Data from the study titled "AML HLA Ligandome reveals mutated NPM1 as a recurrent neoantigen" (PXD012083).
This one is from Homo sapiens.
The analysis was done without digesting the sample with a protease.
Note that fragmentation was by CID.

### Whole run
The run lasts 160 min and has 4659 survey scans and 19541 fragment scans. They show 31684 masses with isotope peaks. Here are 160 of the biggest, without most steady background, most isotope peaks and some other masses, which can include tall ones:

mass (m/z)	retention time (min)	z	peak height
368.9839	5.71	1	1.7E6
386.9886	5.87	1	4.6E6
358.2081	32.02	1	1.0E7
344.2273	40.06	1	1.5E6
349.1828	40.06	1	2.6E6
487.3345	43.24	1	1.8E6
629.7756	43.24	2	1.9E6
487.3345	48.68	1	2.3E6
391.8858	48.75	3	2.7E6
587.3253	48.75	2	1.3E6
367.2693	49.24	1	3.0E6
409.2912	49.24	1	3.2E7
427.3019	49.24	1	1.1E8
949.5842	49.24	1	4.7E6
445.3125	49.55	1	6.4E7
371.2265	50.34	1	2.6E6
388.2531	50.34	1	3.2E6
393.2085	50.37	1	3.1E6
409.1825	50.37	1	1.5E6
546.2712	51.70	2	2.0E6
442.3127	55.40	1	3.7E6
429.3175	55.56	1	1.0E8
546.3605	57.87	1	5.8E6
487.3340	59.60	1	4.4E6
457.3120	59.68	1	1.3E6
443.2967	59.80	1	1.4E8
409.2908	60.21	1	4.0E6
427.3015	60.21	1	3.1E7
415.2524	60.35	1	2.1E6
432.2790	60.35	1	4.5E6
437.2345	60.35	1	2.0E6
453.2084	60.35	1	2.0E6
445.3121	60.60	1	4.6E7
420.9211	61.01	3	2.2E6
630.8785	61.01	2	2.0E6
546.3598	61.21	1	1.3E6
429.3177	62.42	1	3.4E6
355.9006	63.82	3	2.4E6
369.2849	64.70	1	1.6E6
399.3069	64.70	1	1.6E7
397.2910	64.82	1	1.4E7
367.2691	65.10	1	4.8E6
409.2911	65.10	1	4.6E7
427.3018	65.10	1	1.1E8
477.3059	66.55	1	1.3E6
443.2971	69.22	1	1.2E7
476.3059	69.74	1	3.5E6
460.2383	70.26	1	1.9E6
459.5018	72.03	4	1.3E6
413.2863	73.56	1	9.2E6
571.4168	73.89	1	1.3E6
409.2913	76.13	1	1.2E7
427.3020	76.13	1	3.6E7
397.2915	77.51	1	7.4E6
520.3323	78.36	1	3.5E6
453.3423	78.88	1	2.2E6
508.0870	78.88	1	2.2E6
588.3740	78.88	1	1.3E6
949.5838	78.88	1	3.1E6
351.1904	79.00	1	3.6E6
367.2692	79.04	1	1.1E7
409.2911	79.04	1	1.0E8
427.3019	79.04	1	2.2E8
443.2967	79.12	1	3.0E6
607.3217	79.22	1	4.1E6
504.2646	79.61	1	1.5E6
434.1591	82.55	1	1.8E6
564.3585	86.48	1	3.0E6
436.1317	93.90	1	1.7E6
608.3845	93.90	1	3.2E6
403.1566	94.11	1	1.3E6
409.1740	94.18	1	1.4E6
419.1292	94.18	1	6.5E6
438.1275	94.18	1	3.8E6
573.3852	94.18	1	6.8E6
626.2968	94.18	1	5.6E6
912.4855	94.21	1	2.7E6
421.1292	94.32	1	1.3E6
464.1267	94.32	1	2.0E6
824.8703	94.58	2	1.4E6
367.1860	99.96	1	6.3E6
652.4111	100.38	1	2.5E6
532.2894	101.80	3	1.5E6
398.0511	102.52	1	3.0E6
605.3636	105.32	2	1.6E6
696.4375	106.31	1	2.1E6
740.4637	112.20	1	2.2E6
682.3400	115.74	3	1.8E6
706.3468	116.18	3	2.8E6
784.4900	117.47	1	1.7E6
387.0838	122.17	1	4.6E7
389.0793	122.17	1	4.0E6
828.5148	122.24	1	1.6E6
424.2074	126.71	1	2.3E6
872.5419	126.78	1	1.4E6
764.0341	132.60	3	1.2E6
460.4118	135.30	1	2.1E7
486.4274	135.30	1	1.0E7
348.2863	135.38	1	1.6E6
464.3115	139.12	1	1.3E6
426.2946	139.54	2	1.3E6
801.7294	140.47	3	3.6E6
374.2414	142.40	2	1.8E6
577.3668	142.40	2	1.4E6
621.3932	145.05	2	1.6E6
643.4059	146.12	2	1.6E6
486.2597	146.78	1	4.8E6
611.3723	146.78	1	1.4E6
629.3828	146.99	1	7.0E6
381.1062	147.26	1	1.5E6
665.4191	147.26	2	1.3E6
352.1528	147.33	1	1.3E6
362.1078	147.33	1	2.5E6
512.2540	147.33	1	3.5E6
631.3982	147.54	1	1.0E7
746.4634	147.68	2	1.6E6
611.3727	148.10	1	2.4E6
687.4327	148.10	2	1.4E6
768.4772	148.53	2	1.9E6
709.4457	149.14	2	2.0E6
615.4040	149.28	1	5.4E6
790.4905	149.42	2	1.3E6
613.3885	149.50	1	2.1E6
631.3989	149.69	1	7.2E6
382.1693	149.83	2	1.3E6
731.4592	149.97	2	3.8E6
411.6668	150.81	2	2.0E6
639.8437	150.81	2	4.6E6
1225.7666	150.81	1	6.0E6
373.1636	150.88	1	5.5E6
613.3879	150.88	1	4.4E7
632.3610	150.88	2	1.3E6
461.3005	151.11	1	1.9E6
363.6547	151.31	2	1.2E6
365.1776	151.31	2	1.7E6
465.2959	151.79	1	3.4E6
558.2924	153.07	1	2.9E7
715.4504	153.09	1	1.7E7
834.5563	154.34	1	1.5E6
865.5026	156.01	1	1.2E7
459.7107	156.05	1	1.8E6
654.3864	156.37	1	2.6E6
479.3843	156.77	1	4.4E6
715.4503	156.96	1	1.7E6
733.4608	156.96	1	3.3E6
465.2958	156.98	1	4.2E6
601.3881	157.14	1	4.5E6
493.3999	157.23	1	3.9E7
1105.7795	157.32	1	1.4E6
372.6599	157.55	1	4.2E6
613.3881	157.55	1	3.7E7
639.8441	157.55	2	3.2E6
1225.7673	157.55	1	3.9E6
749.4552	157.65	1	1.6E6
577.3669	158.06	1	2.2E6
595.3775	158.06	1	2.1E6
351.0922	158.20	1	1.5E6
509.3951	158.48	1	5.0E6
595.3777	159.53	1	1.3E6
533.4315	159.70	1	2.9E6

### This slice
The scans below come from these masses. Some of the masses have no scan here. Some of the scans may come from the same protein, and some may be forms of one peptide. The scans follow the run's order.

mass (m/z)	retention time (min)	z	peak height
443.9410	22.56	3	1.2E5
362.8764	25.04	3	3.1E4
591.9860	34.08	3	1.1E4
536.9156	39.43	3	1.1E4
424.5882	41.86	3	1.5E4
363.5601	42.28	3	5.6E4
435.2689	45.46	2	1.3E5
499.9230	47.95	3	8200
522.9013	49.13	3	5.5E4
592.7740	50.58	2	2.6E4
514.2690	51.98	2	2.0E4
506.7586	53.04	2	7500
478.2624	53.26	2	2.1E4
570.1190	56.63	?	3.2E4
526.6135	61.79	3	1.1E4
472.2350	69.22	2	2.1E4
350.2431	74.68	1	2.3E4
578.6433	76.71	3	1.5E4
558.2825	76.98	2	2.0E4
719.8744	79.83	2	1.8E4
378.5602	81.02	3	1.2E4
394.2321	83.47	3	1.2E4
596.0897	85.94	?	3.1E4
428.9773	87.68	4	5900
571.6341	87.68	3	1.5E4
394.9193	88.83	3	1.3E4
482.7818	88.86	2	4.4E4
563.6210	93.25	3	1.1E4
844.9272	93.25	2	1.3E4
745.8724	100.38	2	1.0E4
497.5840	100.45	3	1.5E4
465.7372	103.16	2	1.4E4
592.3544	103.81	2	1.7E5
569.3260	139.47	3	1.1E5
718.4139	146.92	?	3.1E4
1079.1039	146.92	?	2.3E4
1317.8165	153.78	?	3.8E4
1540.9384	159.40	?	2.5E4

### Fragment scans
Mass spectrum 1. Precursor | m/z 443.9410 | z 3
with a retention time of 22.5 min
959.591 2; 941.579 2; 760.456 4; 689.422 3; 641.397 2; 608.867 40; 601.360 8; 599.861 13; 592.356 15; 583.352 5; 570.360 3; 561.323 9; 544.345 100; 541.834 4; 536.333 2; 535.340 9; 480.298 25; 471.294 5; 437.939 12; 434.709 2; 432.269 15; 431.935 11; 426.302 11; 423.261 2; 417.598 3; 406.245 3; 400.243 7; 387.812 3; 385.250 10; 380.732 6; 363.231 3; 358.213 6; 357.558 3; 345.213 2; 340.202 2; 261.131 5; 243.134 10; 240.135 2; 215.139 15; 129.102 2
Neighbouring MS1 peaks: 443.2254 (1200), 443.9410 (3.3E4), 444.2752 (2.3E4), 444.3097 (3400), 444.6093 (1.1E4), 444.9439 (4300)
Interpreted peaks:
561.32 y5
689.42 y6 +K
345.21 y6 2+
760.46 y7 +A
380.73 y7 2+
959.59 y9 +AK
480.30 y9 2+
544.35 y10 2+ +K
363.23 y10 3+
608.87 y11 2+ +E
406.25 y11 3+
243.13 b2 +LE
570.36 b5 +KAK
641.40 b6 +A
385.25 b7 2+ +K
541.83 b10 2+ +ELA
592.36 b11 2+ +T
129.10 y1-H2O
941.58 y9-H2O
471.29 y9-H2O 2+
535.34 y10-H2O 2+
599.86 y11-H2O 2+
583.35 b11-H2O 2+
215.14 a2
437.94 p-H2O 3+
Ranked matches:
- LEKAKAKELATK (confidence 0.99)
Protein: Large ribosomal subunit protein eL8 (RPL7A, P62424)

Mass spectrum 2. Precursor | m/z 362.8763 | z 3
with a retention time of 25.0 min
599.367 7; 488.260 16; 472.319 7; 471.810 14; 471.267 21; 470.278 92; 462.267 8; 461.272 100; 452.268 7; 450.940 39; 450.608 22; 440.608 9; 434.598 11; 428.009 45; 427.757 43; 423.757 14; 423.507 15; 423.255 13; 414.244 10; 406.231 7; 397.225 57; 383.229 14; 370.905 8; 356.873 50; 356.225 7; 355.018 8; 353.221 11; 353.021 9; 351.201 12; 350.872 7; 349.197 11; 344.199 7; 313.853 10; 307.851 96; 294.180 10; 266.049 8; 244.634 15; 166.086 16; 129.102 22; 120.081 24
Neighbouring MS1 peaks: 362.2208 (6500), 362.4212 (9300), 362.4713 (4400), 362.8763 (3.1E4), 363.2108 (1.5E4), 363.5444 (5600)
Interpreted peaks:
166.09 y1 +F
294.18 y2 +K
488.26 y4 +GH
244.63 y4 2+
414.24 b4
471.27 b5 +G
599.37 b6 +K
397.23 b8 2+ +GH
461.27 b9 2+ +K
452.27 b9-H2O 2+
356.87 p-H2O 3+
120.08 F immonium
Ranked matches:
- SRGLGKGHKF (confidence 0.99)
Protein: Large ribosomal subunit protein eL15 (RPL15, P61313)

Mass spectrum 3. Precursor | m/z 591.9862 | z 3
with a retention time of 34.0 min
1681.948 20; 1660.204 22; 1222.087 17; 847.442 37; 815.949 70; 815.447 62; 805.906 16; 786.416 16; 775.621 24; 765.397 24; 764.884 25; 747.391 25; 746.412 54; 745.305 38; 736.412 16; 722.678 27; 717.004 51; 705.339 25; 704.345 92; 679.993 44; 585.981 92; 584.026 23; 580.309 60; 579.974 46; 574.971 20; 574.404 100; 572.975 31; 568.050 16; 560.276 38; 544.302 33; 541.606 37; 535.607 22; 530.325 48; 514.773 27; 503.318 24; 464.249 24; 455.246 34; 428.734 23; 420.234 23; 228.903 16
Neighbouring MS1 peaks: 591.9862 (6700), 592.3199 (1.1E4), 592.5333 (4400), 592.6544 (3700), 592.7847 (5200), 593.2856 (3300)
Interpreted peaks:
530.33 y5
746.41 y7 +SE
847.44 y8 +T
736.41 y14 2+
815.45 y16 2+ +GT
572.98 y17 3+ +S
560.28 b6
428.73 b9 2+ +PKA
464.25 b10 2+ +A
514.77 b11 2+ +T
764.88 b16 2+
455.25 b10-H2O 2+
805.91 b17-NH3 2+
585.98 p-H2O 3+
815.95 y16 2+ isotope
Ranked matches:
- GSGTTRPKAATSEGVQVK (confidence 0.90)
Protein: Methyl-CpG-binding protein 2 (MECP2, P51608)

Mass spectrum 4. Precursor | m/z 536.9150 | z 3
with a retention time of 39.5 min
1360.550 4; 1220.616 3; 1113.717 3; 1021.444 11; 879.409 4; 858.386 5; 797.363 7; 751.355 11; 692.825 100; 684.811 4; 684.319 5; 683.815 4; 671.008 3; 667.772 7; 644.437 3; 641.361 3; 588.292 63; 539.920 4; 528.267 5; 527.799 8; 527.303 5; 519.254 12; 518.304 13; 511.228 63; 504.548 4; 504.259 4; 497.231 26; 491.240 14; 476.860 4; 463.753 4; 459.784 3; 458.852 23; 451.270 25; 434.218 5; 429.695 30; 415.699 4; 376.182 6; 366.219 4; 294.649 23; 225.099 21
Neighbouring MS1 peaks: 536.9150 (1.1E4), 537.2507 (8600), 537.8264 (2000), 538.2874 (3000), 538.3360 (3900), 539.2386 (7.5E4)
Interpreted peaks:
434.22 y4
491.24 y5 +G
588.29 y6 +P
294.65 y6 2+
751.36 y7 +Y
376.18 y7 2+
879.41 y8 +Q
692.83 y13 2+
225.10 b2 +SH
858.39 b8
429.70 b8 2+
1021.44 b9 +Y
511.23 b9 2+
683.82 y13-H2O 2+
684.32 y13-H2O 2+ isotope
Ranked matches:
- SHPAHAEQYPGGMAR (confidence 0.90)
Protein: Forkhead box protein C1 (FOXC1, Q12948)

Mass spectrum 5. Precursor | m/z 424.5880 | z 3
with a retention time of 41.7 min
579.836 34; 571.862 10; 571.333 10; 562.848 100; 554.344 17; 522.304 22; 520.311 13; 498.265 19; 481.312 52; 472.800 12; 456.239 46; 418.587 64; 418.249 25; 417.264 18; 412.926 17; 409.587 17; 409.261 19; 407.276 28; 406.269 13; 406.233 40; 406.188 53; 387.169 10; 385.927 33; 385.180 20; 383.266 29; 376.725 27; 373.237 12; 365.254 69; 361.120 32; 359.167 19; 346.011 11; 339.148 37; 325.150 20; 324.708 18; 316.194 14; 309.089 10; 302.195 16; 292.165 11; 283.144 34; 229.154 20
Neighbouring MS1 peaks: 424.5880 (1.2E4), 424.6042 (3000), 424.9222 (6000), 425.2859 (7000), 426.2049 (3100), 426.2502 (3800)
Interpreted peaks:
229.15 y2 +PL
520.31 y4 +YK
324.71 y5 2+ +K
417.26 y7 2+ +GK
481.31 y8 2+ +K
562.85 y9 2+ +Y
376.73 b6 2+
522.30 b8 2+ +YK
316.19 y5-NH3 2+
472.80 y8-NH3 2+
283.14 a2
418.59 p-H2O 3+
Ranked matches:
- FYKGKKYKPL (confidence 0.99)
Protein: Large ribosomal subunit protein uL29 (RPL35, P42766)

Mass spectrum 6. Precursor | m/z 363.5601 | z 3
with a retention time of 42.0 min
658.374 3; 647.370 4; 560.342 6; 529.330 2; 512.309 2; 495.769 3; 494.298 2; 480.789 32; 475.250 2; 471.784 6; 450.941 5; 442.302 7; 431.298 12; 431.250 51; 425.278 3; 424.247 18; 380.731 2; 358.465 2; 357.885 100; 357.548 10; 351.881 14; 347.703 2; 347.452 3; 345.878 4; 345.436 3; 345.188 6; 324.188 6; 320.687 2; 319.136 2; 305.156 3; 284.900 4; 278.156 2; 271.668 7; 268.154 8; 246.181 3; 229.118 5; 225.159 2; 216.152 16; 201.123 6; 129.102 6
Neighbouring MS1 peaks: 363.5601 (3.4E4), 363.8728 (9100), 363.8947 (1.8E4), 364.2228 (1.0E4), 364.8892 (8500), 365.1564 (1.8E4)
Interpreted peaks:
246.18 y2 +VK
431.30 y4 +GK
216.15 y4 2+
560.34 y5 +E
647.37 y6 +S
324.19 y6 2+
380.73 y7 2+ +L
424.25 y8 2+ +S
480.79 y9 2+ +L
442.30 b4
529.33 b5 +S
658.37 b6 +E
471.78 b9 2+ +GKV
129.10 y1-H2O
271.67 y5-H2O 2+
225.16 b2-NH3
425.28 b4-NH3
512.31 b5-NH3
320.69 b6-H2O 2+
357.89 p-NH3 3+
201.12 internal LS
Ranked matches:
- KLSLSEGKVK (confidence 0.99)
Protein: Cytokine-like nuclear factor N-PAC (GLYR1, Q49A26)

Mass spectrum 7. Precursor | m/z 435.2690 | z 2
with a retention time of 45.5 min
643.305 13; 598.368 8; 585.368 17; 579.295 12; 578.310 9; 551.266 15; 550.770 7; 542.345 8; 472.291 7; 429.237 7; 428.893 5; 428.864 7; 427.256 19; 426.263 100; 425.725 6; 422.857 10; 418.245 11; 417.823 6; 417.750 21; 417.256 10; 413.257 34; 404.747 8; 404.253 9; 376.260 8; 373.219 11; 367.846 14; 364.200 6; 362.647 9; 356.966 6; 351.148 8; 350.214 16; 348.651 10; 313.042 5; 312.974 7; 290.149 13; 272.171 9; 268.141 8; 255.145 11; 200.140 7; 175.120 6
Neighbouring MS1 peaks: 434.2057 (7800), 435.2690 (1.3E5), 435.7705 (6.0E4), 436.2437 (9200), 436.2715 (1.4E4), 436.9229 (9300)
Interpreted peaks:
175.12 y1 +R
272.17 y2 +P
373.22 y3 +T
472.29 y4 +V
585.37 y5 +L
598.37 b5
255.15 y2-NH3
268.14 b2-NH3
426.26 p-H2O 2+
Ranked matches:
- QRLVTPR (confidence 0.90)

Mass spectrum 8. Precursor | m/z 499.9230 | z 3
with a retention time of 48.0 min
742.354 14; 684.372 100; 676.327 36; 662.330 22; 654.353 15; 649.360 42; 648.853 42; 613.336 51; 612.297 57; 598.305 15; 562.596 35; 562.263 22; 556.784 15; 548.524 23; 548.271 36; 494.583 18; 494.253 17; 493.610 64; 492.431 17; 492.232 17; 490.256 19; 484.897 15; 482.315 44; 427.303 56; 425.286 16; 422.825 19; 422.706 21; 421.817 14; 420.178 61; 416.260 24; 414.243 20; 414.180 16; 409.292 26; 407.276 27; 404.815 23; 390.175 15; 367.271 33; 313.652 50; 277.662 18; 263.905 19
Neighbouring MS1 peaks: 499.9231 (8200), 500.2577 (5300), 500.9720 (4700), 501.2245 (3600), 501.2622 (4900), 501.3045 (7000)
Interpreted peaks:
654.35 y6
494.25 y9 2+ +DFA
313.65 b5 2+
422.71 b7 2+ +FA
548.27 b10 2+ +PPG
612.30 b11 2+ +Q
676.33 b12 2+ +Q
Ranked matches:
- [-17.0265]-QSRRDFAPPGQQK (confidence 0.99)
Protein: Voltage-gated monoatomic cation channel TMEM109 (TMEM109, Q9BVC6)

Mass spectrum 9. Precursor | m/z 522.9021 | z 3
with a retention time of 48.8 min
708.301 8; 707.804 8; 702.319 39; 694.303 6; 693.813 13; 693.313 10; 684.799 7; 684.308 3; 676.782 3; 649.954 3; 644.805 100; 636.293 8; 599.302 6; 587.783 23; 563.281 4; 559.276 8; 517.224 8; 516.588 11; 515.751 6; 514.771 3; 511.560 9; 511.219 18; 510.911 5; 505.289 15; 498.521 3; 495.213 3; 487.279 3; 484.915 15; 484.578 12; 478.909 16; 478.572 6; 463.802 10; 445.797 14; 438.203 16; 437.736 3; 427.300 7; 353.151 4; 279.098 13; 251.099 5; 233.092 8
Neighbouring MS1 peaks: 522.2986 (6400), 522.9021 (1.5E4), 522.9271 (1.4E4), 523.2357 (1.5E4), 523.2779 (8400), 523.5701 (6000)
Interpreted peaks: none
Ranked matches: unknown

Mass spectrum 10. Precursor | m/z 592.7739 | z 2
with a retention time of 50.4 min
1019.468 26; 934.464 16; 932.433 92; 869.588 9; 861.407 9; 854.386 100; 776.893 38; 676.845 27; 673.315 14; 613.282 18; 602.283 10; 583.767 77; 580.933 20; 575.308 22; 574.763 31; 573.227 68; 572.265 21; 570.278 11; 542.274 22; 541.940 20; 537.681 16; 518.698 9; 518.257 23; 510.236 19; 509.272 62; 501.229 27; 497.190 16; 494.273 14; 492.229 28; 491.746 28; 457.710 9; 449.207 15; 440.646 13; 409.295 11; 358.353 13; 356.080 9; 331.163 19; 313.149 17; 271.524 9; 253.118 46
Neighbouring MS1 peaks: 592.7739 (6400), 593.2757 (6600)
Interpreted peaks:
253.12 y2 +SF
613.28 y6
854.39 y9 +PGS
491.75 y10 2+ +K
331.16 b3 +SDK
572.27 b6 +PGS
673.32 b7 +T
932.43 b10 +STA
1019.47 b11 +S
510.24 b11 2+
313.15 b3-H2O
457.71 b10-H2O 2+
501.23 b11-H2O 2+
583.77 p-H2O 2+
Ranked matches:
- SDKPGSTSTASF (confidence 0.99)
Protein: Vesicle-associated membrane protein-associated protein A (VAPA, Q9P0L0)

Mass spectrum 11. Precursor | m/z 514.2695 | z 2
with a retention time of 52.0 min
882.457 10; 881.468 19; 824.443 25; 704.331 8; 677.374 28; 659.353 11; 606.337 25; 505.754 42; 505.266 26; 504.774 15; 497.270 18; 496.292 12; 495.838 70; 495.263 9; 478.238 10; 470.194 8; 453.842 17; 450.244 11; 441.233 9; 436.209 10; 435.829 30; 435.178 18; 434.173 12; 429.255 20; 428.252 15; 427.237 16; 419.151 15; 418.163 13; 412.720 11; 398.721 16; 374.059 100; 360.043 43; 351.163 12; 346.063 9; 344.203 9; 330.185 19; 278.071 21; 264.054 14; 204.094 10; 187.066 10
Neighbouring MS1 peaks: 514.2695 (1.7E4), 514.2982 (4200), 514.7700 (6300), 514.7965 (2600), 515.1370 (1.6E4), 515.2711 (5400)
Interpreted peaks:
204.09 y2 +GQ
351.16 y3 +F
436.21 y8 2+
478.24 b4
606.34 b5 +K
677.37 b6 +A
824.44 b7 +F
412.72 b7 2+
881.47 b8 +G
441.23 b8 2+
659.35 b6-H2O
330.19 b6-H2O 2+
450.24 a4
505.27 p-H2O 2+
505.75 p-NH3 2+
Ranked matches:
- RSFSKAFGQ (confidence 0.99)
Protein: Nucleolar RNA helicase 2 (DDX21, Q9NR30)

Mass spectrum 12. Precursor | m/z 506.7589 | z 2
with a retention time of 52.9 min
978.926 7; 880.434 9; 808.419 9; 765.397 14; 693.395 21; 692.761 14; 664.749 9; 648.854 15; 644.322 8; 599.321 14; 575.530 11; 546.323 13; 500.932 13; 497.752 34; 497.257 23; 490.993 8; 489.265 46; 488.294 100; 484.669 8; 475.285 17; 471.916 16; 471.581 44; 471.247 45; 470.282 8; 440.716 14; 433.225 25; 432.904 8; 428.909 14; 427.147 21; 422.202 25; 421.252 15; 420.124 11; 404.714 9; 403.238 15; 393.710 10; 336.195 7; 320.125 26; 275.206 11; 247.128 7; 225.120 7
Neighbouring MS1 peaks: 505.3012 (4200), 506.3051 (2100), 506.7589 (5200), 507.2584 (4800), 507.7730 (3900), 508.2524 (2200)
Interpreted peaks:
275.21 y2 +KK
475.29 y4 +AE
546.32 y5 +A
693.40 y6 +F
808.42 y7 +D
404.71 y7 2+
433.23 y8 2+ +G
320.13 b3 +FGD
497.75 p-H2O 2+
Ranked matches:
- FGDFAAEKK (confidence 0.99)
Protein: Ribosome biogenesis regulatory protein homolog (RRS1, Q15050)

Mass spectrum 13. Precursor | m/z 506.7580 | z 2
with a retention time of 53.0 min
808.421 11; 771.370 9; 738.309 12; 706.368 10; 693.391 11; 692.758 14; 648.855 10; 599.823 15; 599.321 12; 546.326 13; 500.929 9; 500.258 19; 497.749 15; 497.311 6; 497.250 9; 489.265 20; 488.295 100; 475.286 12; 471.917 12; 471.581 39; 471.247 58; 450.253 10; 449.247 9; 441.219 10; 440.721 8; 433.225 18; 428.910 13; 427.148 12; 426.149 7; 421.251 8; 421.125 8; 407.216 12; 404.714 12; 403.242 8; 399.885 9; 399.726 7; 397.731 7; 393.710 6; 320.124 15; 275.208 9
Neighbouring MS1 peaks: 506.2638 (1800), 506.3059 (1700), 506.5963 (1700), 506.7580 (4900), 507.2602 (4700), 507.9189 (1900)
Same precursor as scan 12 and at about the same time. Shared peaks include that scan's b3, y2, y4, y5, y6, y7, y7 2+ and y8 2+.
Interpreted peaks:
275.21 y2 +KK
475.29 y4 +AE
546.33 y5 +A
693.39 y6 +F
808.42 y7 +D
404.71 y7 2+
433.23 y8 2+ +G
320.12 b3 +FGD
738.31 b7
497.75 p-H2O 2+
Ranked matches:
- FGDFAAEKK (confidence 0.99)
Protein: Ribosome biogenesis regulatory protein homolog (RRS1, Q15050)

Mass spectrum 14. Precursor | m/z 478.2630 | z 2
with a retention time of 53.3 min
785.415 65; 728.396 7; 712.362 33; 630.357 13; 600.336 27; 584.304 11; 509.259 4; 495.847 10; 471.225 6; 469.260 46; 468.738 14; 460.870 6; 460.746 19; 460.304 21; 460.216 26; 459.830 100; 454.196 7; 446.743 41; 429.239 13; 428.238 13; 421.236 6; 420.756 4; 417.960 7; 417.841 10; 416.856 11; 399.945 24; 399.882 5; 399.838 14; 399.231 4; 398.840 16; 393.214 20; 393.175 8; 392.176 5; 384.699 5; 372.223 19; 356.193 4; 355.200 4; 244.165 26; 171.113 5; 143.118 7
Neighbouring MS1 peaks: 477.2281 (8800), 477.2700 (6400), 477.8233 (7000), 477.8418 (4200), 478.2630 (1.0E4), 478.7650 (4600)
Interpreted peaks:
244.17 y2 +PK
372.22 y3 +Q
600.34 y5 +DI
728.40 y6 +Q
785.42 y7 +G
393.21 y7 2+
171.11 b2 +GI
356.19 b4 +GQ
471.23 b5 +D
584.30 b6 +I
712.36 b7 +Q
355.20 y3-NH3
384.70 y7-NH3 2+
454.20 b5-NH3
143.12 a2
469.26 p-H2O 2+
Ranked matches:
- GIGQDIQPK (confidence 0.99)
Protein: Large ribosomal subunit protein eL8 (RPL7A, P62424)

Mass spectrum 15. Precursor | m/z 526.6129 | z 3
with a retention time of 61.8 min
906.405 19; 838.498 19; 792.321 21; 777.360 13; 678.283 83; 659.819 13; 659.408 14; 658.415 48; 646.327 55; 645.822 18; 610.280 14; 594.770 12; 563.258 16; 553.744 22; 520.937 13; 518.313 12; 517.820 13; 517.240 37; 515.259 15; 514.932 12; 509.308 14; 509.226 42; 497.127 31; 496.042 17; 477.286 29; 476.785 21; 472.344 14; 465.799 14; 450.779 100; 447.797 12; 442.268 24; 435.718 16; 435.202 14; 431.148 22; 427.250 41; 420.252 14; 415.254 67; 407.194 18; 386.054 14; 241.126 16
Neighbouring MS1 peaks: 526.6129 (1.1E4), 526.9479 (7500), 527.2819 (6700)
Interpreted peaks:
472.34 y4
658.42 y6 +AD
450.78 y8 2+ +NK
435.20 b3 +RDY
563.26 b4 +Q
678.28 b5 +D
792.32 b6 +N
553.74 b9 2+ +KAD
659.82 b11 2+ +VI
442.27 y8-NH3 2+
594.77 b10-NH3 2+
520.94 p-NH3 3+
Ranked matches:
- RDYQDNKADVILK (confidence 0.99)
Protein: Eukaryotic translation initiation factor 1A, Y-chromosomal (EIF1AY, O14602) (or a close relative)

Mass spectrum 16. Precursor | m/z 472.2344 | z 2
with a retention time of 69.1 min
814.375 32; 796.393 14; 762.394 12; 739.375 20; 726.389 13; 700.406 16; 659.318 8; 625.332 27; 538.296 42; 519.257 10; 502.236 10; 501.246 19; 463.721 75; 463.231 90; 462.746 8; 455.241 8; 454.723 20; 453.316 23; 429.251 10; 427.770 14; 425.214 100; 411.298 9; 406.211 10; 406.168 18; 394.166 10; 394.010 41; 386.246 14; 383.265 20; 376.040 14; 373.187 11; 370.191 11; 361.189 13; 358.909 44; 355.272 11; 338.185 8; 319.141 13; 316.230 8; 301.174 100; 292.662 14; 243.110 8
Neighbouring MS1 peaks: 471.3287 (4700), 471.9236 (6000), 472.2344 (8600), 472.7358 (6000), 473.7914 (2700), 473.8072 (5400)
Interpreted peaks:
338.19 y2 +RY
425.21 y3 +S
538.30 y4 +I
625.33 y5 +S
739.38 y6 +N
370.19 y6 2+
796.39 y7 +G
319.14 b3 +FGN
406.17 b4 +S
519.26 b5 +I
762.39 b7 +SR
361.19 y6-H2O 2+
501.25 b5-H2O
502.24 b5-NH3
373.19 b7-NH3 2+
463.23 p-H2O 2+
463.72 p-NH3 2+
Ranked matches:
- FGNSISRY (confidence 0.99)
Protein: Delta(14)-sterol reductase LBR (LBR, Q14739)

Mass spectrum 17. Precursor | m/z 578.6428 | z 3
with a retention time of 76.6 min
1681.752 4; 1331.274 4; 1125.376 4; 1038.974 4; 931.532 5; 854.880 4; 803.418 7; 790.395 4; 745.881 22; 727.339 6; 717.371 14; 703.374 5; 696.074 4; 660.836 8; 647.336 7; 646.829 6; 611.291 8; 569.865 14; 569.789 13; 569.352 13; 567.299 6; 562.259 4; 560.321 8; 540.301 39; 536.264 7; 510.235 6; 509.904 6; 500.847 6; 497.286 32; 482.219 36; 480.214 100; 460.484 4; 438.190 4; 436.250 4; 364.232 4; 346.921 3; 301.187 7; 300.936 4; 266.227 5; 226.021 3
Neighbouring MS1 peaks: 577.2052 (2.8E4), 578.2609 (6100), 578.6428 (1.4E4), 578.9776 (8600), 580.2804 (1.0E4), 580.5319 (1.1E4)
Interpreted peaks:
560.32 y5
660.84 y12 2+
803.42 y15 2+ +TAI
301.19 b3 +KTA
717.37 b13 2+
745.88 b14 2+ +G
Ranked matches:
- KTAIEDSIQTSKMGKP (confidence 0.75)
Protein: Sterile alpha motif domain-containing protein 9 (SAMD9, Q5K651), if the peptide is right

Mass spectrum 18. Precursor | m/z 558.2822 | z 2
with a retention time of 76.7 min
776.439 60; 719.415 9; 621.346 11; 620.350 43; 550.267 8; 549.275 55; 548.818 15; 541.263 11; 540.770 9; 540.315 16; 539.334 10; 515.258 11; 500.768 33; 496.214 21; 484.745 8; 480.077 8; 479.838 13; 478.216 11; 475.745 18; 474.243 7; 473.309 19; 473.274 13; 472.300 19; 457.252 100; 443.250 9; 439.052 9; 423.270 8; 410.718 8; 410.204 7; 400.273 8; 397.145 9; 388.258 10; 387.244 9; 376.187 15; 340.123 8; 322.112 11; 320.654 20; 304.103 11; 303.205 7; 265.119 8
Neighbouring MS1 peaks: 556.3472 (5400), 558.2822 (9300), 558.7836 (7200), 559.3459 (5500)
Interpreted peaks:
620.35 y5
719.42 y6 +V
776.44 y7 +G
457.25 y8 2+ +H
500.77 y9 2+ +S
340.12 b3 +DSH
397.15 b4 +G
496.21 b5 +V
475.75 b9 2+
322.11 b3-H2O
549.28 p-H2O 2+
Ranked matches:
- DSHGVAQVRF (confidence 0.99)
Protein: Small ribosomal subunit protein uS15 (RPS13, P62277)

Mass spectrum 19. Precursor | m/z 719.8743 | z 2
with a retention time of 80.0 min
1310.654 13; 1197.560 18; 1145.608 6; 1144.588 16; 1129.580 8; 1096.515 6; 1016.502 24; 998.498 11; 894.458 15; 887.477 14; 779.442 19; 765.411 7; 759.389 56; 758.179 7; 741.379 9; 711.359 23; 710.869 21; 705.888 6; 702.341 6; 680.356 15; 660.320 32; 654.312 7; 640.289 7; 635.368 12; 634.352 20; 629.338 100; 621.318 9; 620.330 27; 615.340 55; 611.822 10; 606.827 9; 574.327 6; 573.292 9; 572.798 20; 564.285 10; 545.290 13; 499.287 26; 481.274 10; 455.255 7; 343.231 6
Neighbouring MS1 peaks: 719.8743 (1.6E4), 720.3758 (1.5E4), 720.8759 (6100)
Interpreted peaks:
680.36 y5
779.44 y6 +V
894.46 y7 +D
1096.52 y9 +SD
1197.56 y10 +T
1310.65 y11 +L
343.23 b3 +KLT
545.29 b5 +SD
660.32 b6 +D
759.39 b7 +V
887.48 b8 +K
1144.59 b10 +EQ
572.80 b10 2+
629.34 b11 2+ +I
741.38 b7-H2O
998.50 b9-H2O
564.29 b10-NH3 2+
620.33 b11-H2O 2+
710.87 p-H2O 2+
711.36 p-NH3 2+
499.29 internal KEQI
Ranked matches:
- KLTSDDVKEQIY (confidence 0.99)
Protein: Small ribosomal subunit protein uS15 (RPS13, P62277)

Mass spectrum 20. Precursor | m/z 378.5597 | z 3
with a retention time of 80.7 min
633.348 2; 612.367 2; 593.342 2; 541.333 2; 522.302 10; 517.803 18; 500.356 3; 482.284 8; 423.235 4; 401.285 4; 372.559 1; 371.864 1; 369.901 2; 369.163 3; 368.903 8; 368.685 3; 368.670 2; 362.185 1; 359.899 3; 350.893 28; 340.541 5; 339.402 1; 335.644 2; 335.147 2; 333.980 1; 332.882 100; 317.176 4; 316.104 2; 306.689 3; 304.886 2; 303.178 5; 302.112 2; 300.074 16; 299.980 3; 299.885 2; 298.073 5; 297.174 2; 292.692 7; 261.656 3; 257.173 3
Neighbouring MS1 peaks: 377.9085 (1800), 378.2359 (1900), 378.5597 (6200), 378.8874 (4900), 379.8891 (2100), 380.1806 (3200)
Interpreted peaks:
423.24 y3 +RTF
522.30 y4 +V
261.66 y4 2+
593.34 y5 +A
297.17 y5 2+
482.28 y8 2+ +KEL
517.80 y9 2+ +A
541.33 b5
612.37 b6 +A
306.69 b6 2+
372.56 p-H2O 3+
Ranked matches:
- VAKELAVRTF (confidence 0.99)
Protein: Delta(14)-sterol reductase LBR (LBR, Q14739)

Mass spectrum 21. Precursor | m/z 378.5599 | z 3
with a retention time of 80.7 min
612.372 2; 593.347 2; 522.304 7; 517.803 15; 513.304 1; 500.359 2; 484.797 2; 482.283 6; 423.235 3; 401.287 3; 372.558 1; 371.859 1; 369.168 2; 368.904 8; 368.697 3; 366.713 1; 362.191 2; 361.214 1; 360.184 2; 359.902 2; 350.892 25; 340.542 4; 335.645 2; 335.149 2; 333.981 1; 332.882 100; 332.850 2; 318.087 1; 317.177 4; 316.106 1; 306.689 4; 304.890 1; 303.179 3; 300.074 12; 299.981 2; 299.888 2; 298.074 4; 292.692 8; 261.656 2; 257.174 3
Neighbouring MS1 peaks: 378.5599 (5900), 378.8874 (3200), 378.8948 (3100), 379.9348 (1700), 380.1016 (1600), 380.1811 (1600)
Same precursor as scan 20 and at about the same time. The peaks in common include scan 20's b6, b6 2+, y3, y4, y4 2+, y5, y8 2+ and y9 2+.
Interpreted peaks:
423.24 y3 +RTF
522.30 y4 +V
261.66 y4 2+
593.35 y5 +A
482.28 y8 2+ +KEL
517.80 y9 2+ +A
612.37 b6
306.69 b6 2+
484.80 b9 2+ +VRT
372.56 p-H2O 3+
Ranked matches:
- VAKELAVRTF (confidence 0.99)
Protein: Delta(14)-sterol reductase LBR (LBR, Q14739)

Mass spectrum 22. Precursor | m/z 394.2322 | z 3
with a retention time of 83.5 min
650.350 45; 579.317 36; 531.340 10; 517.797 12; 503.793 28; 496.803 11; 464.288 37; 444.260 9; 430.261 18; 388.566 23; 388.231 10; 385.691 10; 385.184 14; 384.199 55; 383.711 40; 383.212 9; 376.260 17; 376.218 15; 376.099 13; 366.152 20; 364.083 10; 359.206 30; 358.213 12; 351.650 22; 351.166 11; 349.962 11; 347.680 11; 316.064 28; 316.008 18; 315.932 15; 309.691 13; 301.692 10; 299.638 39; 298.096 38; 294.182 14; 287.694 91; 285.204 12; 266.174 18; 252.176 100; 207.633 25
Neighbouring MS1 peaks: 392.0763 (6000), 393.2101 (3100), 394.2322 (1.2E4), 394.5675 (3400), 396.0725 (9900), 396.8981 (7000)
Interpreted peaks:
294.18 y2 +FK
464.29 y4 +GI
579.32 y5 +D
650.35 y6 +A
285.20 b2 +RK
531.34 b4 +FV
266.17 b4 2+
301.69 b5 2+ +A
359.21 b6 2+ +D
444.26 b8 2+ +GI
517.80 b9 2+ +F
503.79 y9-H2O 2+
207.63 b3-H2O 2+
388.23 p-H2O 3+
Ranked matches:
- RKFVADGIFK (confidence 0.99)
Protein: Small ribosomal subunit protein uS3 (RPS3, P23396)

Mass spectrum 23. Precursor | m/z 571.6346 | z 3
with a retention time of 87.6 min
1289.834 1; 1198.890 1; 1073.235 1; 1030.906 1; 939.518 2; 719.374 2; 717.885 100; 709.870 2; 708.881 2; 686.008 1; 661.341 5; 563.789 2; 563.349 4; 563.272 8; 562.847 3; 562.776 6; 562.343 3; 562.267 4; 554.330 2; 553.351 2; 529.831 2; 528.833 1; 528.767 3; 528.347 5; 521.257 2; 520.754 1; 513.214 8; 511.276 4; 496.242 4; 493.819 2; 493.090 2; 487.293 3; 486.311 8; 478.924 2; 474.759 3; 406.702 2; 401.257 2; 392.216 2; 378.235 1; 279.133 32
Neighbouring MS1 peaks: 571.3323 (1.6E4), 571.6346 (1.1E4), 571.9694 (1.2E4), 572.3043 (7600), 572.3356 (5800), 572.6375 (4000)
Interpreted peaks:
279.13 y2 +PY
392.22 y3 +L
496.24 b4
474.76 b9 2+
661.34 b13 2+
717.89 b14 2+ +L
708.88 b14-H2O 2+
Ranked matches:
- RMHAPGKGLSQSALPY (confidence 0.90)
Protein: Small ribosomal subunit protein uS15 (RPS13, P62277)

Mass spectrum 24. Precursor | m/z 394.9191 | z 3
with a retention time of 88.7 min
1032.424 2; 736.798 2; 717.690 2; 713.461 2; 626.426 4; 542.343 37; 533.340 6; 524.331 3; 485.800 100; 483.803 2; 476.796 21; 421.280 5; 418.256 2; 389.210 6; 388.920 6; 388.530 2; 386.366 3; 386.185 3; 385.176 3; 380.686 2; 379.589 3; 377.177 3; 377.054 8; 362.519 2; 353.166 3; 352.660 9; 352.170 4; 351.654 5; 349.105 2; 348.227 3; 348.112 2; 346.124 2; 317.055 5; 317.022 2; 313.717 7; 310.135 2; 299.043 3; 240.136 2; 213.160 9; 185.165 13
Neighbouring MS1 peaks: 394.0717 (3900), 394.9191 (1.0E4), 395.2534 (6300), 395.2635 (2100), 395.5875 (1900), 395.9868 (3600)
Interpreted peaks:
626.43 y6
313.72 y6 2+
713.46 y7 +S
421.28 y8 2+ +K
485.80 y9 2+ +E
542.34 y10 2+ +L
213.16 b2 +VL
476.80 b9 2+
533.34 b10 2+ +L
348.23 y7-H2O 2+
524.33 b10-H2O 2+
185.17 a2
388.92 p-H2O 3+
Ranked matches:
- VLEKSPGKLLV (confidence 0.99)
Protein: Methyl-CpG-binding protein 2 (MECP2, P51608)

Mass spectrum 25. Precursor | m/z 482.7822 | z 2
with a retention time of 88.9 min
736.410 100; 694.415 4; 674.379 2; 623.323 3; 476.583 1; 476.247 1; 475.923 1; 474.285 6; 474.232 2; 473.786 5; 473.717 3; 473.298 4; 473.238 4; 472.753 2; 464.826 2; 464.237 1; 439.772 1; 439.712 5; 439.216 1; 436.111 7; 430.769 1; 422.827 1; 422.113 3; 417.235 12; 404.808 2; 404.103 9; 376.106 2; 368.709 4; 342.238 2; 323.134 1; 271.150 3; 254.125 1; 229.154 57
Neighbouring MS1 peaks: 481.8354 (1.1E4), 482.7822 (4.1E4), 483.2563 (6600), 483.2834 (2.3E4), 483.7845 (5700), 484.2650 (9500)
Interpreted peaks:
229.15 y2 +PL
342.24 y3 +L
694.42 y7
271.15 b2 +NR
623.32 b6
736.41 b7 +L
368.71 b7 2+
417.24 b8 2+ +P
254.13 b2-NH3
Ranked matches:
- NRPPSALPL (confidence 0.98)
Protein: Cleavage and polyadenylation specificity factor subunit 7 (CPSF7, Q8N684)

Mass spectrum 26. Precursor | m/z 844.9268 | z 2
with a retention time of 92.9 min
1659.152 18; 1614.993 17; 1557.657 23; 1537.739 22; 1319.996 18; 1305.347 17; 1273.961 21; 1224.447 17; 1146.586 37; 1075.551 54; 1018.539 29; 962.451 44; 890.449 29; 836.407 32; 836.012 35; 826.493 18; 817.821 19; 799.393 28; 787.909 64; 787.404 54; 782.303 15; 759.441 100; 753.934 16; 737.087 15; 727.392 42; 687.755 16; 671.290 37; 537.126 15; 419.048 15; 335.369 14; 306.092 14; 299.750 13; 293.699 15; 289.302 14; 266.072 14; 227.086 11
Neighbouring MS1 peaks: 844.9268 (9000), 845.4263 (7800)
Interpreted peaks:
671.29 y8
799.39 y9 +K
962.45 y10 +Y
1075.55 y11 +I
1146.59 y12 +A
727.39 b7
890.45 b8 +Y
1018.54 b9 +K
787.40 b16 2+
836.41 p-NH3 2+
787.91 b16 2+ isotope
Ranked matches:
- DGLEKAIYKGPGSEAGP (confidence 0.90)
Protein: Catechol O-methyltransferase (COMT, P21964)

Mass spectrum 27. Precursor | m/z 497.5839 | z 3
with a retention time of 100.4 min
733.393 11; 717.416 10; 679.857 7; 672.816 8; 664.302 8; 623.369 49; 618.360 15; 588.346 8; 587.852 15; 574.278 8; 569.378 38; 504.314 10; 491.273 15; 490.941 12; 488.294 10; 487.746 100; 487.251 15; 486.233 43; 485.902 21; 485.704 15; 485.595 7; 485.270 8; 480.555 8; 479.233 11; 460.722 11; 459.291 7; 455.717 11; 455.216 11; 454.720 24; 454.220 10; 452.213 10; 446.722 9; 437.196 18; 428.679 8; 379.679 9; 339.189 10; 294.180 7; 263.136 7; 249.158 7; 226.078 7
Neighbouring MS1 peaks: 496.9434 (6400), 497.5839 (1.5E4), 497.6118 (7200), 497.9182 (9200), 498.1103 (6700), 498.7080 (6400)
Interpreted peaks:
294.18 y2 +FK
504.31 y4 +PL
618.36 y5 +N
733.39 y6 +D
574.28 y9 2+ +WNN
379.68 b6 2+
437.20 b7 2+ +D
672.82 b11 2+
428.68 b7-NH3 2+
485.70 b8-NH3 2+
664.30 b11-NH3 2+
Ranked matches:
- KSQWNNDNPLFK (confidence 0.99)
Protein: Integrin beta-2 (ITGB2, P05107)

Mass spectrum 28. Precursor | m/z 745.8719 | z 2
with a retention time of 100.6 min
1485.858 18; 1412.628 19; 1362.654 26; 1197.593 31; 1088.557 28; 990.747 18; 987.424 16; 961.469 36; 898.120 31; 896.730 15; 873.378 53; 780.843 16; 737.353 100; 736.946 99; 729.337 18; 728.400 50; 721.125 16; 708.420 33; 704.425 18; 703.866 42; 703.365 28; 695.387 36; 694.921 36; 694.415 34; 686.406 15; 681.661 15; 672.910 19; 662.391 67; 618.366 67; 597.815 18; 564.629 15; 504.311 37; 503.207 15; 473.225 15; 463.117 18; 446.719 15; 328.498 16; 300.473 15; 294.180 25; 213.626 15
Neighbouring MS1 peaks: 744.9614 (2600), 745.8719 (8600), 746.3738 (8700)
The same neutral mass as scan 27, in a different charge state and at about the same time. The peaks in common include that scan's y2, y4 and y5.
Interpreted peaks:
294.18 y2 +FK
504.31 y4 +PL
618.37 y5 +N
961.47 y8 +NND
1362.65 y11 +SQW
873.38 b7
987.42 b8 +N
737.35 p-NH3 2+
Ranked matches:
- KSQWNNDNPLFK (confidence 0.90)
Protein: Integrin beta-2 (ITGB2, P05107)

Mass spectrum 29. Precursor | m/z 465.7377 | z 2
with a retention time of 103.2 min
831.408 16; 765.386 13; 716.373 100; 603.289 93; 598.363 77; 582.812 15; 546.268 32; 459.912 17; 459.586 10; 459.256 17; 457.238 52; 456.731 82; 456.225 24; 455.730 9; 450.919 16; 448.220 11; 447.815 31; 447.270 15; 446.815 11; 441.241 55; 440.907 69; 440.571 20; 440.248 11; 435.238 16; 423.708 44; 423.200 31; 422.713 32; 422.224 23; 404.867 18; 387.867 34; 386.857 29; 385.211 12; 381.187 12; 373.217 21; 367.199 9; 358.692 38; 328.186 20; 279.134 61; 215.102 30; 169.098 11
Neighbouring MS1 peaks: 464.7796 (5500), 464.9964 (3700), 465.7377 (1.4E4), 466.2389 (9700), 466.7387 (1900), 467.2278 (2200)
Interpreted peaks:
546.27 y5
603.29 y6 +G
716.37 y7 +L
358.69 y7 2+
831.41 y8 +D
215.10 b2 +VD
328.19 b3 +L
385.21 b4 +G
765.39 b8
367.20 b4-H2O
456.73 p-H2O 2+
381.19 internal GSHV
Ranked matches:
- VDLGGSHVF (confidence 0.99)
Protein: Ribosome biogenesis protein BMS1 homolog (BMS1, Q14692)

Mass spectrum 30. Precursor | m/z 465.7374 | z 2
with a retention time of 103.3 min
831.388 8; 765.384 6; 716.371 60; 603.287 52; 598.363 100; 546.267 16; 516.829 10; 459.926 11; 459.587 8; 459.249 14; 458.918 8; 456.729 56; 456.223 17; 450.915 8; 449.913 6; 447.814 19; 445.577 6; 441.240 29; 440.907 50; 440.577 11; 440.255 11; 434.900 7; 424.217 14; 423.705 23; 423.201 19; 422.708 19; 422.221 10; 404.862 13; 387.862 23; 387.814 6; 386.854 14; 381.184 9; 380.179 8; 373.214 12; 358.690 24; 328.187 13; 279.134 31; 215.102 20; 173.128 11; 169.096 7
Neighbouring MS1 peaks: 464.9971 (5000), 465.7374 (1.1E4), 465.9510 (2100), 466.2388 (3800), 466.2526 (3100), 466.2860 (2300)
Same precursor as scan 29 and at about the same time. Shared peaks include scan 29's b2, b3, b8, y5, y6, y7 and y7 2+.
Interpreted peaks:
546.27 y5
603.29 y6 +G
716.37 y7 +L
358.69 y7 2+
831.39 y8 +D
215.10 b2 +VD
328.19 b3 +L
765.38 b8
424.22 b5-H2O
456.73 p-H2O 2+
381.18 internal GSHV
Ranked matches:
- VDLGGSHVF (confidence 0.99)
Protein: Ribosome biogenesis protein BMS1 homolog (BMS1, Q14692)

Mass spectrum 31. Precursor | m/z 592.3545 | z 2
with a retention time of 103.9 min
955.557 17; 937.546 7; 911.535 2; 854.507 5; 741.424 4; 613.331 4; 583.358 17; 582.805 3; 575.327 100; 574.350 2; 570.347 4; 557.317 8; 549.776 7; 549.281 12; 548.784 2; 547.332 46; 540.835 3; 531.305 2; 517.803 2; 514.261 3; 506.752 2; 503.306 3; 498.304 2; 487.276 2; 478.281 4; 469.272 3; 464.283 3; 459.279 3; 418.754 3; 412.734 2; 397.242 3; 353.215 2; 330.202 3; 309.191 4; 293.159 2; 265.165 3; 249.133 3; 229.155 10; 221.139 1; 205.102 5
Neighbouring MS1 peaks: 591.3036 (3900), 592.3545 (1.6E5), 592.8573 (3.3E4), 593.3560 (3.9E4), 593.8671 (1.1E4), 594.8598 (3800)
Interpreted peaks:
229.16 y2 +PL
330.20 y3 +T
514.26 b4
613.33 b5 +V
741.42 b6 +K
854.51 b7 +L
955.56 b8 +T
478.28 b8 2+
418.75 b7-H2O 2+
937.55 b8-H2O
469.27 b8-H2O 2+
517.80 b9-H2O 2+
Ranked matches:
- REVEVKLTPL (confidence 0.99)
Protein: Delta(14)-sterol reductase LBR (LBR, Q14739)

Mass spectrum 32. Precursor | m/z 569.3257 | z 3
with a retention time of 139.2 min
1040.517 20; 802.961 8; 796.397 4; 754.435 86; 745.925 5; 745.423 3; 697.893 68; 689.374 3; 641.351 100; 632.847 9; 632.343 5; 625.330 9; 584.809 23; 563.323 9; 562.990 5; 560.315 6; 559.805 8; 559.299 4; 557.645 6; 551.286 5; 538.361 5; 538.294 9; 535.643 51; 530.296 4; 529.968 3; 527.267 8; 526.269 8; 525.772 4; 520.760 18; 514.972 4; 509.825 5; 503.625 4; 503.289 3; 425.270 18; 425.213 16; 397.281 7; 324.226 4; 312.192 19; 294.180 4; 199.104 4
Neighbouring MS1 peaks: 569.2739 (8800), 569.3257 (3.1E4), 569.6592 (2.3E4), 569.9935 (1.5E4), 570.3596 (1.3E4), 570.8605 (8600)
Relative to scan 16, this peptide measures about 762.50 Da heavier. Shared peaks include that scan's y3, y4, y5 and y7.
Interpreted peaks:
425.21 y3 +SRY
538.29 y4 +I
625.33 y5 +S
796.40 y7 +GN
1040.52 y9 +PF
520.76 y9 2+
584.81 y10 2+ +K
641.35 y11 2+ +L
697.89 y12 2+ +I
754.44 y13 2+ +L
503.29 y13 3+
802.96 y14 2+ +P
535.64 y14 3+
199.10 b2 +TP
312.19 b3 +L
425.27 b4 +I
538.36 b5 +L
632.34 y11-H2O 2+
689.37 y12-NH3 2+
745.42 y13-H2O 2+
745.93 y13-NH3 2+
294.18 b3-H2O
397.28 a4
563.32 p-H2O 3+
324.23 internal PLI
503.63 y13 3+ isotope
Ranked matches:
- TPLILKPFGNSISRY (confidence 0.99)
Protein: Delta(14)-sterol reductase LBR (LBR, Q14739)

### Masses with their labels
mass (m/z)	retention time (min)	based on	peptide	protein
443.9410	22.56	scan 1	LEKAKAKELATK	RPL7A
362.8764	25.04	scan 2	SRGLGKGHKF	RPL15
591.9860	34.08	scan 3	GSGTTRPKAATSEGVQVK	MECP2
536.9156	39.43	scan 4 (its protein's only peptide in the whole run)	SHPAHAEQYPGGMAR	FOXC1 (rests on one peptide)
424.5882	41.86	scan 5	FYKGKKYKPL	RPL35
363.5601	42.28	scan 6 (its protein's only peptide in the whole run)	KLSLSEGKVK	GLYR1 (rests on one peptide)
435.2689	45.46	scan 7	QRLVTPR	-
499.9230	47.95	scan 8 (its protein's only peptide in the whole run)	[-17.0265]-QSRRDFAPPGQQK	TMEM109 (rests on one peptide)
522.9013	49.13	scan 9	unknown	-
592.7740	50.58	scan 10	SDKPGSTSTASF	VAPA
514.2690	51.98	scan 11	RSFSKAFGQ	DDX21
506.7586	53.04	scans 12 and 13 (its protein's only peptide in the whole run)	FGDFAAEKK	RRS1 (rests on one peptide)
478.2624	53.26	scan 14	GIGQDIQPK	RPL7A
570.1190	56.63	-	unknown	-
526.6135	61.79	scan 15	RDYQDNKADVILK	EIF1AY (or a close relative)
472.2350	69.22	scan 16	FGNSISRY	LBR
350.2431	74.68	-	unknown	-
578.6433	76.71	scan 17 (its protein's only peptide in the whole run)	KTAIEDSIQTSKMGKP (uncertain)	SAMD9, if the peptide is right (rests on one peptide)
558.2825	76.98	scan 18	DSHGVAQVRF	RPS13
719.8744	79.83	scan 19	KLTSDDVKEQIY	RPS13
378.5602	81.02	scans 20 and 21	VAKELAVRTF	LBR
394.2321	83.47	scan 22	RKFVADGIFK	RPS3
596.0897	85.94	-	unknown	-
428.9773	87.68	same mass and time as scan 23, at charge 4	RMHAPGKGLSQSALPY	RPS13
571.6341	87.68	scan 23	RMHAPGKGLSQSALPY	RPS13
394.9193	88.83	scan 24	VLEKSPGKLLV	MECP2
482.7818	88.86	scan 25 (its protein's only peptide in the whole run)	NRPPSALPL	CPSF7 (rests on one peptide)
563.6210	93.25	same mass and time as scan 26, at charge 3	DGLEKAIYKGPGSEAGP	COMT
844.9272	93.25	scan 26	DGLEKAIYKGPGSEAGP	COMT
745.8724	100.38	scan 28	KSQWNNDNPLFK	ITGB2
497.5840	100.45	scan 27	KSQWNNDNPLFK	ITGB2
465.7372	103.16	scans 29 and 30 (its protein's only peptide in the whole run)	VDLGGSHVF	BMS1 (rests on one peptide)
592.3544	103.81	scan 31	REVEVKLTPL	LBR
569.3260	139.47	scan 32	TPLILKPFGNSISRY	LBR
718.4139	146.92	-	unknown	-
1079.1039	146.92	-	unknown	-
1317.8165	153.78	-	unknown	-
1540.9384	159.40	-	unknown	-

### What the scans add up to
- Scans 1 and 14: 2 peptides of Large ribosomal subunit protein eL8 (RPL7A, P62424). These scans cover residues 40-48 and 253-264 of its 266 residues.
- Scans 3 and 24: 2 peptides of Methyl-CpG-binding protein 2 (MECP2, P51608). These scans cover residues 193-210 and 212-222 of its 486 residues.
- Scans 16, 20, 21, 31 and 32: 4 peptides of Delta(14)-sterol reductase LBR (LBR, Q14739). These scans cover residues 111-132 and 188-197 of its 615 residues.
- Scans 18, 19 and 23: 3 peptides of Small ribosomal subunit protein uS15 (RPS13, P62277). These scans cover residues 3-18, 27-38 and 56-65 of its 151 residues.